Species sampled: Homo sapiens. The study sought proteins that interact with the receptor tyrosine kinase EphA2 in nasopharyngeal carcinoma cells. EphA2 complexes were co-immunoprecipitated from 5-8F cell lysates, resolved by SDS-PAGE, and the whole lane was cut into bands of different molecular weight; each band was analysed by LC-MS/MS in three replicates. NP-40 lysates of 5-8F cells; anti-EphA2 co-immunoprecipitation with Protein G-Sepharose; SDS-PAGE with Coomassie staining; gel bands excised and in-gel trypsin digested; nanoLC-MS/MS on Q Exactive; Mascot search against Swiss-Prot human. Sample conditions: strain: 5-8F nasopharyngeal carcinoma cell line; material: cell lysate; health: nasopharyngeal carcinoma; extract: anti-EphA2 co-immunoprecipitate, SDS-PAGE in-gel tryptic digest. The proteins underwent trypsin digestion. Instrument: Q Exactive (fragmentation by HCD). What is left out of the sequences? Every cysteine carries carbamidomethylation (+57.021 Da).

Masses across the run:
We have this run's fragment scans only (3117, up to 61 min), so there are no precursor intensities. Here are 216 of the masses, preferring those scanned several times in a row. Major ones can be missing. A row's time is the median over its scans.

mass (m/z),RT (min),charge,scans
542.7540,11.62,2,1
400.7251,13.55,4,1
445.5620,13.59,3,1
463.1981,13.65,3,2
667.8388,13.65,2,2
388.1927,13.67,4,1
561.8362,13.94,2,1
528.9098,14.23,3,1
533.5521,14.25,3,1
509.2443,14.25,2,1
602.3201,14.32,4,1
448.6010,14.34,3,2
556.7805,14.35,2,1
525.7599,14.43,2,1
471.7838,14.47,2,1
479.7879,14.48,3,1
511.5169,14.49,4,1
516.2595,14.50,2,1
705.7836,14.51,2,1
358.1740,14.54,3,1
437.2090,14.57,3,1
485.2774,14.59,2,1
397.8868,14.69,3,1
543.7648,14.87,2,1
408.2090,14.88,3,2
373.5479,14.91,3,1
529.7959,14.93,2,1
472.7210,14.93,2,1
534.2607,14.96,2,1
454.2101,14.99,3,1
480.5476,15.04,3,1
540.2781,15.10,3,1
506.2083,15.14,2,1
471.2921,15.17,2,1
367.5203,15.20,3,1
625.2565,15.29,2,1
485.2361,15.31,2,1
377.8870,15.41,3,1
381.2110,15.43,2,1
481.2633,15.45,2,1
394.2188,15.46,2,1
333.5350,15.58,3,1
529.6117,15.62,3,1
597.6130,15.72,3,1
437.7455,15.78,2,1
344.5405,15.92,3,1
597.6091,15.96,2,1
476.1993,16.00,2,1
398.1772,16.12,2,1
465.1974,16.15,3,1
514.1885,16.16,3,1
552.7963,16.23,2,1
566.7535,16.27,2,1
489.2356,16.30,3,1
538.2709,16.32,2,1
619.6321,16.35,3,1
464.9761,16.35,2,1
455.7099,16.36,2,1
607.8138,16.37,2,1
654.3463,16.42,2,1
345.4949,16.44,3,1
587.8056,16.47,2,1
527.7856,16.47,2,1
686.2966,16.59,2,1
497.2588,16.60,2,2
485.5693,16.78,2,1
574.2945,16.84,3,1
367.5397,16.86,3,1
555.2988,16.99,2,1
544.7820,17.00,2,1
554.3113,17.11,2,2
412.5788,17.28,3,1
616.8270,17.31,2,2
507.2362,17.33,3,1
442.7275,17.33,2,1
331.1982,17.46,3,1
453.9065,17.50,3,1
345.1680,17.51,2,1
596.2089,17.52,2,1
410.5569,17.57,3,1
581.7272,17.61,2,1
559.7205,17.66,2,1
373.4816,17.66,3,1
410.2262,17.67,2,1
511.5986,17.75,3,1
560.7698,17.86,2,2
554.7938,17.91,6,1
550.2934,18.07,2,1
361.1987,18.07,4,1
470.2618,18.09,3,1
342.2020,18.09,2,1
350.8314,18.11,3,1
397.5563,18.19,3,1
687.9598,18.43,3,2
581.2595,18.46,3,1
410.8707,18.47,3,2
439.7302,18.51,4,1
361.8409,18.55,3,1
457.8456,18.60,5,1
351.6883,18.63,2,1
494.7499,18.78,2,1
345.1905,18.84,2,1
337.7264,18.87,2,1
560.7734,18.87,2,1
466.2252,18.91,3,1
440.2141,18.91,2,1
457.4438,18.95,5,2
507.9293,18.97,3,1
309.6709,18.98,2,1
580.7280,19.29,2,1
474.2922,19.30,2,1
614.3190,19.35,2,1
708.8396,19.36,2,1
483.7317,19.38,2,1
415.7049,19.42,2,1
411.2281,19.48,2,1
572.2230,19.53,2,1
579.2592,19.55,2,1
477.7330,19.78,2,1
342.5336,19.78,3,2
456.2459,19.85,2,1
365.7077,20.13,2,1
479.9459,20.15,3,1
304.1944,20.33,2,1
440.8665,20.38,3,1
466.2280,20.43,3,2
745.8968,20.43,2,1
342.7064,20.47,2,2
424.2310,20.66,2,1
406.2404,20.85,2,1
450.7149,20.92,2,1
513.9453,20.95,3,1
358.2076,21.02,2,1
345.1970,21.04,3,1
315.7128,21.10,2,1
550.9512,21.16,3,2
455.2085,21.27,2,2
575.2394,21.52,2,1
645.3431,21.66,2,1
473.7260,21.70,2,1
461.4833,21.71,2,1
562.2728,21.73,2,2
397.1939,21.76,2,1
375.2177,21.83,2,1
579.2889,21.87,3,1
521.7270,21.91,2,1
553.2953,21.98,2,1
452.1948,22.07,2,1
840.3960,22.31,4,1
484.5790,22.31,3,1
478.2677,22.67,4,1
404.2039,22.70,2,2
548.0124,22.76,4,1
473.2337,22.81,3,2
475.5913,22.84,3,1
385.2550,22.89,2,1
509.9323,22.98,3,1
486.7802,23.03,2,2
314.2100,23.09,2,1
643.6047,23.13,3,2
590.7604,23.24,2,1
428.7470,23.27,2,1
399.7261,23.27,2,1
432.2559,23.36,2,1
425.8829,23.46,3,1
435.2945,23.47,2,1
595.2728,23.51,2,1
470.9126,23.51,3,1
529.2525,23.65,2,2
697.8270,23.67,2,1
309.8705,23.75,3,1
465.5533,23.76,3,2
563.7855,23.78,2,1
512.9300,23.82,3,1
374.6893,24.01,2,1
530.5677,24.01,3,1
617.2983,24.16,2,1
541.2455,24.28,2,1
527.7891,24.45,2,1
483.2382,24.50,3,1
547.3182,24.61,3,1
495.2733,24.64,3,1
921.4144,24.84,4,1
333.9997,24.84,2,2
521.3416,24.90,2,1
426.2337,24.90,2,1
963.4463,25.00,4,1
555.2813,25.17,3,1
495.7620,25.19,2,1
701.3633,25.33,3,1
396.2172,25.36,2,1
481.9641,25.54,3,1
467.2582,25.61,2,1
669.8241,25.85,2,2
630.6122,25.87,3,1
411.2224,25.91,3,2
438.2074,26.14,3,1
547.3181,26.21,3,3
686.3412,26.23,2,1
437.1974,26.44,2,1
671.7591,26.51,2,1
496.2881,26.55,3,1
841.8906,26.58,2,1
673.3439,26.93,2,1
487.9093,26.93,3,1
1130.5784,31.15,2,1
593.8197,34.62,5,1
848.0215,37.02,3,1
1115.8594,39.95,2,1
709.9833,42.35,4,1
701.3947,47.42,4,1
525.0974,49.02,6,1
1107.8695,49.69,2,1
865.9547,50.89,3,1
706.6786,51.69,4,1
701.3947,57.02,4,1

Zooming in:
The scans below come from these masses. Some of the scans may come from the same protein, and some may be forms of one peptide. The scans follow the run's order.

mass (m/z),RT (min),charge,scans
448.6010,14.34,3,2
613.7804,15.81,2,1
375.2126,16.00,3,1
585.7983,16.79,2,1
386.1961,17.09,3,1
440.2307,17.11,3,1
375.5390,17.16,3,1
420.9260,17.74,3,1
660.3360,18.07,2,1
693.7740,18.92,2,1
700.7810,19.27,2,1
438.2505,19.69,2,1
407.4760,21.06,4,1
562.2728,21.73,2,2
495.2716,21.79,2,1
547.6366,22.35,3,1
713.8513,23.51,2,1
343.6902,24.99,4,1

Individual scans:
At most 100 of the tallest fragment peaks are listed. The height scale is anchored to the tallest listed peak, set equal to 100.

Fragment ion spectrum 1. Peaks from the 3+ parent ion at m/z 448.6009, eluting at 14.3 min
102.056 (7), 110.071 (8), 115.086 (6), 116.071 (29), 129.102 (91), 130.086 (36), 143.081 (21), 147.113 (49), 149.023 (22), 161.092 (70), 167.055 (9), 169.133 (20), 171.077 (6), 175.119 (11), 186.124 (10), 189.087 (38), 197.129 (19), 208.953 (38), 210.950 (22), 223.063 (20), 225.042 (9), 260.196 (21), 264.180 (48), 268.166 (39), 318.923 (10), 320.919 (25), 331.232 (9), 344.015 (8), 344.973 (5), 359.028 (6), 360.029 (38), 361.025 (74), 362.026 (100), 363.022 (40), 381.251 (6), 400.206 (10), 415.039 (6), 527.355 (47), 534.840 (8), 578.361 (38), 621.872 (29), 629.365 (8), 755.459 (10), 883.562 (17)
Assignment: TSSGKKEVPVAIK
Estimated confidence: 0.99
Assignments: y1-H2O+ = 129.102 | a2+ = 161.092 | y1+ = 147.113 | y5++ = 264.180 | y5+ = 527.355 | int PVA = 268.166 | y11++ = 578.361 | b2+ = 189.087 | y1-NH3+ = 130.086 | y12++ = 621.872 | y2+ = 260.196 | y8+ = 883.562 | y7+ = 755.459 | y3+ = 331.232 | y10++ = 534.840 | E immonium = 102.056 | b2-H2O+ = 171.077 | int PVAI = 381.251

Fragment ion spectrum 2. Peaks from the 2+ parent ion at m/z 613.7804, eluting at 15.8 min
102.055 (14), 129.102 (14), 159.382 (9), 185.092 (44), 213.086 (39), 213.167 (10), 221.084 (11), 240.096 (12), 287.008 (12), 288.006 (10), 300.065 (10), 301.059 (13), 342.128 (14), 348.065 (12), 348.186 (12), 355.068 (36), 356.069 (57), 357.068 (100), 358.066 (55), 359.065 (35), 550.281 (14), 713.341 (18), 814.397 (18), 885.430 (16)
Assignment: DPEATYTTSGGK
Estimated confidence: 0.99
Assignments: a2+ = 185.092 | b2+ = 213.086 | y8+ = 814.397 | y7+ = 713.341 | y9+ = 885.430 | b3+ = 342.128 | y6+ = 550.281 | E immonium = 102.055 | y1-H2O+ = 129.102 | y4+ = 348.186

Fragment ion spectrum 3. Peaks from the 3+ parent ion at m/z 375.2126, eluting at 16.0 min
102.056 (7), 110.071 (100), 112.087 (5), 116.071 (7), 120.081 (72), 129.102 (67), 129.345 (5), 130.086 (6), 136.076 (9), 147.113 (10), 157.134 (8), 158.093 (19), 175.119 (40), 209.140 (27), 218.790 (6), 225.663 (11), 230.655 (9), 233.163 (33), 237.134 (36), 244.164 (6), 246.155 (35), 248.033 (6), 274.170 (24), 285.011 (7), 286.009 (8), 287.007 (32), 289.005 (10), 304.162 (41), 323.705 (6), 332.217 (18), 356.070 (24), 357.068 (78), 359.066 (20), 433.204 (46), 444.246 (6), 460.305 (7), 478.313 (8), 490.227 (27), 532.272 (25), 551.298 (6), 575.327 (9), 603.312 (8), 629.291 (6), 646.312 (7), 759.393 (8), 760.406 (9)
Assignment: HVKLNVEER
Estimated confidence: 0.99
Assignments: H immonium = 110.071 | y3+ = 433.204 | y2+ = 304.162 | y1+ = 175.119 | b2+ = 237.134 | a2+ = 209.140 | y4+ = 532.272 | y1-NH3+ = 158.093 | b5-NH3+ = 575.327 | b4-H2O++ = 230.655 | b4+ = 478.313 | y6+ = 759.393 | b4-H2O+ = 460.305 | y5+ = 646.312 | E immonium = 102.056 | y7++ = 444.246 | y5-NH3+ = 629.291 | R-NH3 immonium = 112.087

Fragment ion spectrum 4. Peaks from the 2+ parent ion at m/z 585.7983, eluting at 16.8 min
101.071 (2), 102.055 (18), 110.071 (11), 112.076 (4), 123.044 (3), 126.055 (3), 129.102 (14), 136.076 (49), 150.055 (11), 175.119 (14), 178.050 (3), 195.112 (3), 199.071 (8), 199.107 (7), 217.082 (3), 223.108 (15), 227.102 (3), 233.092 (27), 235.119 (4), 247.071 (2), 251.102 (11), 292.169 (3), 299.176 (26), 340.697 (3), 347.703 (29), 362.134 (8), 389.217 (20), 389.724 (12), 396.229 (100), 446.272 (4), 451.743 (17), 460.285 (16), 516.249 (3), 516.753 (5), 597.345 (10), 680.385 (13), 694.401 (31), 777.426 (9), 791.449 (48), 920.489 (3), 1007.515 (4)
Assignment: not identified

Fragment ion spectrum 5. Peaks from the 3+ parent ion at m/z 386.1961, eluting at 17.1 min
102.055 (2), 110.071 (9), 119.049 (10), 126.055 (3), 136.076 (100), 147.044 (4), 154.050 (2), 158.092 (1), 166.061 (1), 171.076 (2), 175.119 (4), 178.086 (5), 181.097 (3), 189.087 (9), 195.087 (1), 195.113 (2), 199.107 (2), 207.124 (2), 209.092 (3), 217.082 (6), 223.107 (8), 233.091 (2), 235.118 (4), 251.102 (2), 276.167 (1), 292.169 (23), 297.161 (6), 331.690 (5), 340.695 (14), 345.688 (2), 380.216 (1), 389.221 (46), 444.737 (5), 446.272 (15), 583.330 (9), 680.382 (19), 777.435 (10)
Assignment: YSEPPHGLTR
Estimated confidence: 0.99
Assignments: Y immonium = 136.076 | y7++ = 389.221 | y5++ = 292.169 | y6+ = 680.382 | y4+ = 446.272 | y6++ = 340.695 | y7+ = 777.435 | int SE-CO = 189.087 | H immonium = 110.071 | y5+ = 583.330 | a2+ = 223.107 | int SE = 217.082 | y8-H2O++ = 444.737 | y6-H2O++ = 331.690 | int PH = 235.118 | y1+ = 175.119 | int PH-CO = 207.124 | int PP = 195.113 | E immonium = 102.055 | b2+ = 251.102 | b2-H2O+ = 233.091 | y2+ = 276.167 | y7-H2O++ = 380.216 | int HG = 195.087 | y1-NH3+ = 158.092

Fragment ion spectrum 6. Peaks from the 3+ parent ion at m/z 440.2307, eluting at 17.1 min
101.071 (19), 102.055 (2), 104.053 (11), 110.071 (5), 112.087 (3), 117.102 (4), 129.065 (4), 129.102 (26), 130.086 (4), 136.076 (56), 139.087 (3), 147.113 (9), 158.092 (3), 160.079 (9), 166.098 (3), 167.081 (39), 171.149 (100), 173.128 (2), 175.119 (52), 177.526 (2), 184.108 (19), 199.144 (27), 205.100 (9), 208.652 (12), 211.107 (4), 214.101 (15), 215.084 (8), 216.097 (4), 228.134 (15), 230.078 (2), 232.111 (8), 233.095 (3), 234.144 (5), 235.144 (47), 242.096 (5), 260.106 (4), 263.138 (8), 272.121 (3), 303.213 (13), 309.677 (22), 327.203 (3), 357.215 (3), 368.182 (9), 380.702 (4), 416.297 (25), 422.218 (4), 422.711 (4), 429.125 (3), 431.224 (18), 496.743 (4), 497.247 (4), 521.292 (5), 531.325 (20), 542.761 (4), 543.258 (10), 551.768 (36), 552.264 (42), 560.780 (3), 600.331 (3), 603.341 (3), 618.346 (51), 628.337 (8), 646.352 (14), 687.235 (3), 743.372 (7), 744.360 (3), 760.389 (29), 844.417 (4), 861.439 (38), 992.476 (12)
Assignment: VVQMTNDDIKR
Estimated confidence: 0.99
Assignments: a2+ = 171.149 | y1+ = 175.119 | y9-NH3++ = 552.264 | y7+ = 861.439 | y9-H2O++ = 551.768 | y6+ = 760.389 | b2+ = 199.144 | y3+ = 416.297 | y4+ = 531.325 | Q immonium = 101.071 | y7++ = 431.224 | int VQ = 228.134 | y5+ = 646.352 | y2+ = 303.213 | y3++ = 208.652 | y8+ = 992.476 | M immonium = 104.053 | int MT-CO = 205.100 | y5-H2O+ = 628.337 | int MT-H2O = 215.084 | int QM-CO = 232.111 | y6-NH3+ = 743.372 | y7-NH3++ = 422.711 | y8++ iso1 = 497.247 | y8++ = 496.743 | y6++ = 380.702 | int QM = 260.106 | y7-NH3+ = 844.417 | int TN = 216.097 | y7-H2O++ = 422.218 | R-NH3 immonium = 112.087 | int DIK = 357.215 | y9++ = 560.780 | int MT = 233.095 | b3+ = 327.203 | y1-NH3+ = 158.092 | int ND = 230.078

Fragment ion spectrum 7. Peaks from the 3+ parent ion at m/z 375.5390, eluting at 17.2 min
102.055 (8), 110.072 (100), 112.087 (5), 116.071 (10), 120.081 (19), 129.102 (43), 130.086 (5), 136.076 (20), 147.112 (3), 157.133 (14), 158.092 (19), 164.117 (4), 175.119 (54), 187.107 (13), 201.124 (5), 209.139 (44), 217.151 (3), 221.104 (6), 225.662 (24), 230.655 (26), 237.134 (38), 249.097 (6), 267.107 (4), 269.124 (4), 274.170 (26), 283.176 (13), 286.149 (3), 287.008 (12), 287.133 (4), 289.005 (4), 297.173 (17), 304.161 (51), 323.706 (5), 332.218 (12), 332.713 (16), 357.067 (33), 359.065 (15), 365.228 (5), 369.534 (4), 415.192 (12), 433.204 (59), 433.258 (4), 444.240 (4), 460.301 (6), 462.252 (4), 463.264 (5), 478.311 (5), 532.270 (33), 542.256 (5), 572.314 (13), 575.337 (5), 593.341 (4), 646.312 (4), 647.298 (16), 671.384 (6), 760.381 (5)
Compared with scan 3, this peptide measures about 0.98 Da heavier. The peaks in common include that scan's b2+, b4+, y1+, y2+, y3+ and y4+. Shifted by that mass: scan 3's y5+ to 647.298, y6+ to 760.381.
Assignment: HVKLN[+0.9840]VEER
Estimated confidence: 0.99
Assignments: H immonium = 110.072 | y3+ = 433.204 | y1+ = 175.119 | y2+ = 304.161 | a2+ = 209.139 | b2+ = 237.134 | y4+ = 532.270 | b4-H2O++ = 230.655 | y1-NH3+ = 158.092 | b5++ = 297.173 | y5+ = 647.298 | y3-H2O+ = 415.192 | E immonium = 102.055 | b4-H2O+ = 460.301 | y6+ = 760.381 | b4+ = 478.311 | R-NH3 immonium = 112.087 | b3+ = 365.228 | y2-NH3+ = 287.133 | b5+ = 593.341 | prec-H2O+++ = 369.534 | y2-H2O+ = 286.149

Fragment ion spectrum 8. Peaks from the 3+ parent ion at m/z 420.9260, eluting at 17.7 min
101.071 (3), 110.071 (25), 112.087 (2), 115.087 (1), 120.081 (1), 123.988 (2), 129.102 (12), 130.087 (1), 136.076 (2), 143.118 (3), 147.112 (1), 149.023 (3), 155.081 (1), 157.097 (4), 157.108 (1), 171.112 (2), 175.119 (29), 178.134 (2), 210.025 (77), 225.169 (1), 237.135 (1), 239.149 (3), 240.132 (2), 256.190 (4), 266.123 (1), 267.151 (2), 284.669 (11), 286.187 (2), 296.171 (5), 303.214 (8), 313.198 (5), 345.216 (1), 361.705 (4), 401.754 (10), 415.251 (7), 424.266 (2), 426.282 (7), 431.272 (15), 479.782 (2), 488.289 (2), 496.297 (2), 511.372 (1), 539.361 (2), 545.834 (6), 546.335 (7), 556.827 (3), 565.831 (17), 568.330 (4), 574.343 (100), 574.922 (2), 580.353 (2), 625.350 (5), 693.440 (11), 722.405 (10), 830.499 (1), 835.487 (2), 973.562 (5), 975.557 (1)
Assignment: IGVRLPGHQKR
Estimated confidence: 0.99
Assignments: y10++ = 574.343 | y1+ = 175.119 | H immonium = 110.071 | y10-NH3++ = 565.831 | y3+ = 431.272 | int GV-CO = 129.102 | b7+ = 693.440 | y4++ = 284.669 | y6+ = 722.405 | y2+ = 303.214 | y9++ iso1 = 546.335 | b4+ = 426.282 | prec-NH3+++ = 415.251 | y9++ = 545.834 | y5+ = 625.350 | int GVR = 313.198 | y4+ = 568.330 | y6++ = 361.705 | int GV = 157.097 | a2+ = 143.118 | Q immonium = 101.071 | y8++ = 496.297 | b9++ = 479.782 | b2+ = 171.112 | b5+ = 539.361 | R-NH3 immonium = 112.087 | y7+ = 835.487 | y2-NH3+ = 286.187 | int RLPG = 424.266 | a5+ = 511.372 | int HQ = 266.123 | b8+ = 830.499 | y1-H2O+ = 157.108 | int PG = 155.081

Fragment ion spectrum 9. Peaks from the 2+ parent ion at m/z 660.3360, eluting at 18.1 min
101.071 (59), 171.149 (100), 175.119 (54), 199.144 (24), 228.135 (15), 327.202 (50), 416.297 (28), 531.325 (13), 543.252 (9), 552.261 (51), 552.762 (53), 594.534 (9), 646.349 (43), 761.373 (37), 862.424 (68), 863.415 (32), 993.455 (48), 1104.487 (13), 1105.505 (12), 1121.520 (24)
Compared with scan 6, this peptide measures about 0.99 Da heavier. Recurring here: scan 6's b2+, b3+, y1+, y3+, y4+ and y5+. Shifted by that mass: that scan's y6+ to 761.373, y7+ to 862.424, y8+ to 993.455.
Assignment: VVQMTN[+0.9840]DDIKR
Estimated confidence: 0.99
Assignments: a2+ = 171.149 | y7+ = 862.424 | Q immonium = 101.071 | y1+ = 175.119 | y9-H2O++ iso1 = 552.762 | y9-H2O++ = 552.261 | b3+ = 327.202 | y8+ = 993.455 | y5+ = 646.349 | y6+ = 761.373 | y3+ = 416.297 | y9+ = 1121.520 | b2+ = 199.144 | int VQ = 228.135 | y9-NH3+ = 1104.487 | y4+ = 531.325

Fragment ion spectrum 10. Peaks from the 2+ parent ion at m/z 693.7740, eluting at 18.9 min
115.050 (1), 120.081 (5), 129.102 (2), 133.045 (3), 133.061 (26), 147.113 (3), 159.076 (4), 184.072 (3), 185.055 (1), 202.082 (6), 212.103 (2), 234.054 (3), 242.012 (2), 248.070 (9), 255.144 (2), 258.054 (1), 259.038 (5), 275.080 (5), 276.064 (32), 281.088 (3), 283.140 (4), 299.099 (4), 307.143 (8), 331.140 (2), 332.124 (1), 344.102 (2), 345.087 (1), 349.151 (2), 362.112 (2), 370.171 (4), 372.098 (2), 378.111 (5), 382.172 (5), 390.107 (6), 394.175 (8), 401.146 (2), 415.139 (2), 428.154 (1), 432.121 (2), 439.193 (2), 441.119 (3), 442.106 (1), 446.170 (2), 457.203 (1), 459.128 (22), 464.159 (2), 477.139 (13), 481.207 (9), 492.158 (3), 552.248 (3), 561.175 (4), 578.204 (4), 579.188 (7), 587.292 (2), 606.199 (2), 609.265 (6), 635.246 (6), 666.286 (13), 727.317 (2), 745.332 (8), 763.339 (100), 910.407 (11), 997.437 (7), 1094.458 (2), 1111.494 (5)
Assignment: DCNSFPGGASSCK
Estimated confidence: 0.99
Assignments: y8+ = 763.339 | b2+ = 276.064 | b4-H2O+ = 459.128 | y7+ = 666.286 | b4+ = 477.139 | y9+ = 910.407 | y4+ = 481.207 | a2+ = 248.070 | y2+ = 307.143 | y3+ = 394.175 | y8-H2O+ = 745.332 | y10+ = 997.437 | int NS = 202.082 | b3+ = 390.107 | y6+ = 609.265 | F immonium = 120.081 | int CN = 275.080 | y8++ = 382.172 | int PGGAS = 370.171 | int PGGA = 283.140 | int AS = 159.076 | y5+ = 552.248 | int NS-H2O = 184.072 | y1+ = 147.113 | b3-H2O+ = 372.098 | int PGG = 212.103 | y1-H2O+ = 129.102 | int NSF = 349.151 | a3+ = 362.112 | int NSF-H2O = 331.140 | y11-NH3+ = 1094.458 | b5-H2O+ = 606.199 | b2-H2O+ = 258.054 | int PGGASS = 457.203 | int GG = 115.050

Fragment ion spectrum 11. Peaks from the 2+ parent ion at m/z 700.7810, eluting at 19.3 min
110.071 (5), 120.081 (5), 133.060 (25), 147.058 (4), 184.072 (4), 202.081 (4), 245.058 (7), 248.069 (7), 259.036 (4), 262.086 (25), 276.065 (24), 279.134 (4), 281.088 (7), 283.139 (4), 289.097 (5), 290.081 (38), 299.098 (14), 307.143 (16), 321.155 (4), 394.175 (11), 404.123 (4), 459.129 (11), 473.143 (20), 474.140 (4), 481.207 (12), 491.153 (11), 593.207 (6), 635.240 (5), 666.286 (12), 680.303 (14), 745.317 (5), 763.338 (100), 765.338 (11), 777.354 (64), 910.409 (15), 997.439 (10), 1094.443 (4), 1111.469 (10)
Assignment: unassigned

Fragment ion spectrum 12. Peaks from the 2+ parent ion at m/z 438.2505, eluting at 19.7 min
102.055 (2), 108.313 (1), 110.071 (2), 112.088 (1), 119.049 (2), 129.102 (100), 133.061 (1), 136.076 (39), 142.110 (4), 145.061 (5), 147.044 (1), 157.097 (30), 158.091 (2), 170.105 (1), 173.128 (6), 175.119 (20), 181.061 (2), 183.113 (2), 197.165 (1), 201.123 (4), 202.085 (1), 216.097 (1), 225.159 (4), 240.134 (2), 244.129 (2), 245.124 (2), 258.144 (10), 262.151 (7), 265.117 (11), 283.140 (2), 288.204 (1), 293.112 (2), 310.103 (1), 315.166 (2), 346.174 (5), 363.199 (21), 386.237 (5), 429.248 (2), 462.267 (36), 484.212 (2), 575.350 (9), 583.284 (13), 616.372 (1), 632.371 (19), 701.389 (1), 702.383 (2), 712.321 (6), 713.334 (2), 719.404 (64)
Assignment: GVSGLVTSR
Estimated confidence: 0.99
Assignments: a2+ = 129.102 | y7+ = 719.404 | y4+ = 462.267 | b2+ = 157.097 | y3+ = 363.199 | y1+ = 175.119 | y6+ = 632.371 | int SGL = 258.144 | y5+ = 575.350 | y2+ = 262.151 | int VT-CO = 173.128 | y3-NH3+ = 346.174 | int SG = 145.061 | int VT = 201.123 | y2-NH3+ = 245.124 | int VT-H2O = 183.113 | b3+ = 244.129 | y1-NH3+ = 158.091 | y7-NH3+ = 702.383 | int SGL-H2O = 240.134 | b4-H2O+ = 283.140 | prec-H2O++ = 429.248 | b8+ = 701.389 | R-NH3 immonium = 112.088

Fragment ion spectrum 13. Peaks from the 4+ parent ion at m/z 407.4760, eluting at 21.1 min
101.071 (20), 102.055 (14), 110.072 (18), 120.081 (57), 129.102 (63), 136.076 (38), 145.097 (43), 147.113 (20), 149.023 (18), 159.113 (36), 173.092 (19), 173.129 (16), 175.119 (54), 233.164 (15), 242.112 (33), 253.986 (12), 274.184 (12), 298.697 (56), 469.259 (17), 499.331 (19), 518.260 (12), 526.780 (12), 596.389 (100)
Assignment: TASVSINQTEPPKVR
Estimated confidence: 0.90
Assignments: y5+ = 596.389 | y5++ = 298.697 | y1+ = 175.119 | a2+ = 145.097 | b3-H2O+ = 242.112 | Q immonium = 101.071 | y4+ = 499.331 | b2+ = 173.092 | y8-NH3++ = 469.259 | E immonium = 102.055 | y2+ = 274.184

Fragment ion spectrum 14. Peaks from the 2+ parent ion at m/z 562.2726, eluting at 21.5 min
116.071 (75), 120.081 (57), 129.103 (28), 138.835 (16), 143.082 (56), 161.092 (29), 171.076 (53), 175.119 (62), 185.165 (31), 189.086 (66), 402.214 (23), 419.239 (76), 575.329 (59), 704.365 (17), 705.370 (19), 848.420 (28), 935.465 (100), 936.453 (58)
Assignment: STSGSEGVPFR
Estimated confidence: 0.99
Assignments: y9+ = 935.465 | y3+ = 419.239 | b2+ = 189.086 | y1+ = 175.119 | y5+ = 575.329 | F immonium = 120.081 | b2-H2O+ = 171.076 | a2+ = 161.092 | y8+ = 848.420 | y3-NH3+ = 402.214 | y6+ = 704.365

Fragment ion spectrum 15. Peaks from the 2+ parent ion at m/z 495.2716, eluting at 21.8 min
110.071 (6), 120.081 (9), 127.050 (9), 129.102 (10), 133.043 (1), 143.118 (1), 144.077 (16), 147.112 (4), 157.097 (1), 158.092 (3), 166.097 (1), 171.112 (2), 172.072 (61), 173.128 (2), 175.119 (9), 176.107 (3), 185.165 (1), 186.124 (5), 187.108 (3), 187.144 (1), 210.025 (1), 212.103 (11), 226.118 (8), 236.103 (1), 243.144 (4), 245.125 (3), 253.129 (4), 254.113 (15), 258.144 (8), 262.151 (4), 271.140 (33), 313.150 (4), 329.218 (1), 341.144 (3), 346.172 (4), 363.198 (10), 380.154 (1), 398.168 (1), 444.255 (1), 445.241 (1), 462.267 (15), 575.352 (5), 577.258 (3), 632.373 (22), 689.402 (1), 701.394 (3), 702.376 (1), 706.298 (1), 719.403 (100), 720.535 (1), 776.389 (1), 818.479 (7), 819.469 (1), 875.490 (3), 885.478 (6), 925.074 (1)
Compared with scan 12, this peptide measures about 114.04 Da heavier. Recurring here: that scan's y1+, y2+, y3+, y4+, y5+, y6+ and y7+. Moved by the same mass: scan 12's b2+ to 271.140 (b3+ here).
Assignment: NGVSGLVTSR
Estimated confidence: 0.99
Assignments: y7+ = 719.403 | b2+ = 172.072 | b3+ = 271.140 | y6+ = 632.373 | a2+ = 144.077 | y4+ = 462.267 | b3-NH3+ = 254.113 | y3+ = 363.198 | int GV-CO = 129.102 | y1+ = 175.119 | int SGL = 258.144 | y8+ = 818.479 | y5+ = 575.352 | y3-NH3+ = 346.172 | b3-H2O+ = 253.129 | a3+ = 243.144 | y2+ = 262.151 | y9+ = 875.490 | y7-H2O+ = 701.394 | b4-NH3+ = 341.144 | y2-NH3+ = 245.125 | int VS = 187.108 | y1-NH3+ = 158.092 | int GL = 171.112 | int GL-CO = 143.118 | b5-NH3+ = 398.168 | y7-NH3+ = 702.376 | int GV = 157.097 | y4-H2O+ = 444.255 | y4-NH3+ = 445.241

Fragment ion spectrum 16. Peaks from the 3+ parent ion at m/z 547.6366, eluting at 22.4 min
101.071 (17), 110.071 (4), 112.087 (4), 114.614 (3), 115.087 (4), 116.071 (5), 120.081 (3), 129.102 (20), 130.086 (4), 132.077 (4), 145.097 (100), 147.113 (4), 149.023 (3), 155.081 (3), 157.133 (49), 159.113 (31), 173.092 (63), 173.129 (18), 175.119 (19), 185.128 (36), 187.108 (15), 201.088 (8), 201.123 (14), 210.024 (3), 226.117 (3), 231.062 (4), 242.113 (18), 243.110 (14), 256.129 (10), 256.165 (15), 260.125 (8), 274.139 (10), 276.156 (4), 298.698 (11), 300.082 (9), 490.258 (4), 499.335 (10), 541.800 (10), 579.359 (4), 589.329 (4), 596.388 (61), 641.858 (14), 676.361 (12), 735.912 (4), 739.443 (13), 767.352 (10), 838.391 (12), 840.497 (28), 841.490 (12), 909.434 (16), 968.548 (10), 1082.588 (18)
Relative to scan 13, the neutral mass is about 14.01 Da heavier. Shared peaks include scan 13's b2+, y1+, y4+, y5+ and y5++.
Assignment: TASVSINQTE[+14.0157]PPKVR
Estimated confidence: 0.90
Assignments: a2+ = 145.097 | b2+ = 173.092 | y5+ = 596.388 | int SV-CO = 159.113 | y7+ = 840.497 | y1+ = 175.119 | y9+ = 1082.588 | int SI-CO = 173.129 | b3-H2O+ = 242.113 | Q immonium = 101.071 | int SV = 187.108 | y11++ = 641.858 | int SI = 201.123 | int NQ = 243.110 | y6+ = 739.443 | y5++ = 298.698 | y4+ = 499.335 | y9++ = 541.800 | int SVS-H2O = 256.129 | int SVS = 274.139 | y8+ = 968.548 | b3+ = 260.125 | y5-NH3+ = 579.359 | R-NH3 immonium = 112.087 | b2-H2O+ = 155.081

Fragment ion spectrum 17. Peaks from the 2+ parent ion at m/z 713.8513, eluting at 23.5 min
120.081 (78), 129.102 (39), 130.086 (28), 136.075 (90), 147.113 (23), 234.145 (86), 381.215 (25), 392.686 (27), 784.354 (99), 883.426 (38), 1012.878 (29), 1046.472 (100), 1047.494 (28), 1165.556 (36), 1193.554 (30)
Assignment: ARQSPEDVYFSK
Estimated confidence: 0.90
Assignments: b9+ = 1046.472 | b7+ = 784.354 | Y immonium = 136.075 | y2+ = 234.145 | F immonium = 120.081 | y1-H2O+ = 129.102 | b8+ = 883.426 | a10+ = 1165.556 | b10+ = 1193.554 | y1-NH3+ = 130.086 | b7++ = 392.686 | y3+ = 381.215 | y1+ = 147.113

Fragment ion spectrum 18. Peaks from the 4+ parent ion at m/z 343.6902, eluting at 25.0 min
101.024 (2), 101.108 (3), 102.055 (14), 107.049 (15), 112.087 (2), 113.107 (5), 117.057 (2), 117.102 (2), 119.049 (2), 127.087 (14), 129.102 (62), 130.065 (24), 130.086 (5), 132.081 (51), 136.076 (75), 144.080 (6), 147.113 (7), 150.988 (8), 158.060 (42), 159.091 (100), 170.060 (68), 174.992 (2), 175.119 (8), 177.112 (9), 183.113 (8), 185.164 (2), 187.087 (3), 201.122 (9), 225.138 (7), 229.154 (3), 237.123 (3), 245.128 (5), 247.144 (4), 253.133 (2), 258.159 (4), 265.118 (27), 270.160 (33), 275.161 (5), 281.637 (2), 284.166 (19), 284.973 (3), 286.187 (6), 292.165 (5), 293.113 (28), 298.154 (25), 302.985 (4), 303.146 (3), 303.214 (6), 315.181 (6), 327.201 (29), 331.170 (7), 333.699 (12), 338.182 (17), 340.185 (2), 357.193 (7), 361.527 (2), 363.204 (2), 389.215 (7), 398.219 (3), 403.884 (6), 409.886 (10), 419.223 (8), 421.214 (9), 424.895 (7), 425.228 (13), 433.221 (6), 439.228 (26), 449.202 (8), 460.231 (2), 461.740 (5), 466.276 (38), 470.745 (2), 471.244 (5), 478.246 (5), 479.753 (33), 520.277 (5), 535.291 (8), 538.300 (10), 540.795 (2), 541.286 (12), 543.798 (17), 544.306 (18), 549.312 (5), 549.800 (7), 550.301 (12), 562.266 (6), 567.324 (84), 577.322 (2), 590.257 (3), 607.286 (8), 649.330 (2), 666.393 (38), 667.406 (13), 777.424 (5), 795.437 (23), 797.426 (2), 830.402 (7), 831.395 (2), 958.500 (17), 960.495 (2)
Assignment: VWKYEVTYRK
Estimated confidence: 0.99
Assignments: W immonium = 159.091 | y4+ = 567.324 | Y immonium = 136.076 | y1-H2O+ = 129.102 | y5+ = 666.393 | y3+ = 466.276 | y7++ = 479.753 | int YE = 293.113 | int TY = 265.118 | y6+ = 795.437 | y4++ = 284.166 | y8++ = 543.798 | y7+ = 958.500 | E immonium = 102.055 | y4-NH3+ = 550.301 | y5++ = 333.699 | int VT = 201.122 | y8-NH3++ = 535.291 | int WKYE = 607.286 | int VT-H2O = 183.113 | y6-H2O++ = 389.215 | y1+ = 147.113 | y9+++ = 424.895 | y2-NH3+ = 286.187 | int WK = 315.181 | y2+ = 303.214 | y4-H2O+ = 549.312 | y6-H2O+ = 777.424 | int WKY = 478.246 | y1-NH3+ = 130.086 | y4-H2O++ = 275.161 | int KY = 292.165 | int KYEV = 520.277 | y7-NH3++ = 471.244 | a2+ = 258.159 | int TY-CO = 237.123 | y6++ = 398.219 | K immonium = 101.108 | y7-H2O++ = 470.745 | R-NH3 immonium = 112.087

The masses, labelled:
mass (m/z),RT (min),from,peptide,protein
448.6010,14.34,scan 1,TSSGKKEVPVAIK,EPHA2
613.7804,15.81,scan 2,DPEATYTTSGGK,EPHA2
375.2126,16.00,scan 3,HVKLNVEER,EPHA2
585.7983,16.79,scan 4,unlabelled,-
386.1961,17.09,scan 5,YSEPPHGLTR,EPHA2
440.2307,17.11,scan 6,VVQMTNDDIKR,EPHA2
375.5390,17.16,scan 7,HVKLN[+0.9840]VEER,EPHA2
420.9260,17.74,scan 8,IGVRLPGHQKR,EPHA2
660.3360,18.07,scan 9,VVQMTN[+0.9840]DDIKR,EPHA2
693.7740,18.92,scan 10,DCNSFPGGASSCK,EPHA2
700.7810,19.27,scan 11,unlabelled,-
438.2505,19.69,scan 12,GVSGLVTSR,EPHA2
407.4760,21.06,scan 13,TASVSINQTEPPKVR,EPHA2
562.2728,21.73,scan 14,STSGSEGVPFR,EPHA2
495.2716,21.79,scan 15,NGVSGLVTSR,EPHA2
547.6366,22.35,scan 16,TASVSINQTE[+14.0157]PPKVR,EPHA2
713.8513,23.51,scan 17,ARQSPEDVYFSK,EPHA2
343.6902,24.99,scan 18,VWKYEVTYRK,EPHA2

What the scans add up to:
- Scans 1, 2, 3, 5, 6, 7, 8, 9, 10, 12, 13, 14, 15, 16, 17 and 18: 13 peptides of Ephrin type-A receptor 2 (EPHA2, P29317). These scans cover residues 104-116, 160-168, 385-394, 416-425, 429-443, 466-475, 567-578, 634-646, 767-778, 897-907 and 936-957 of its 976 residues.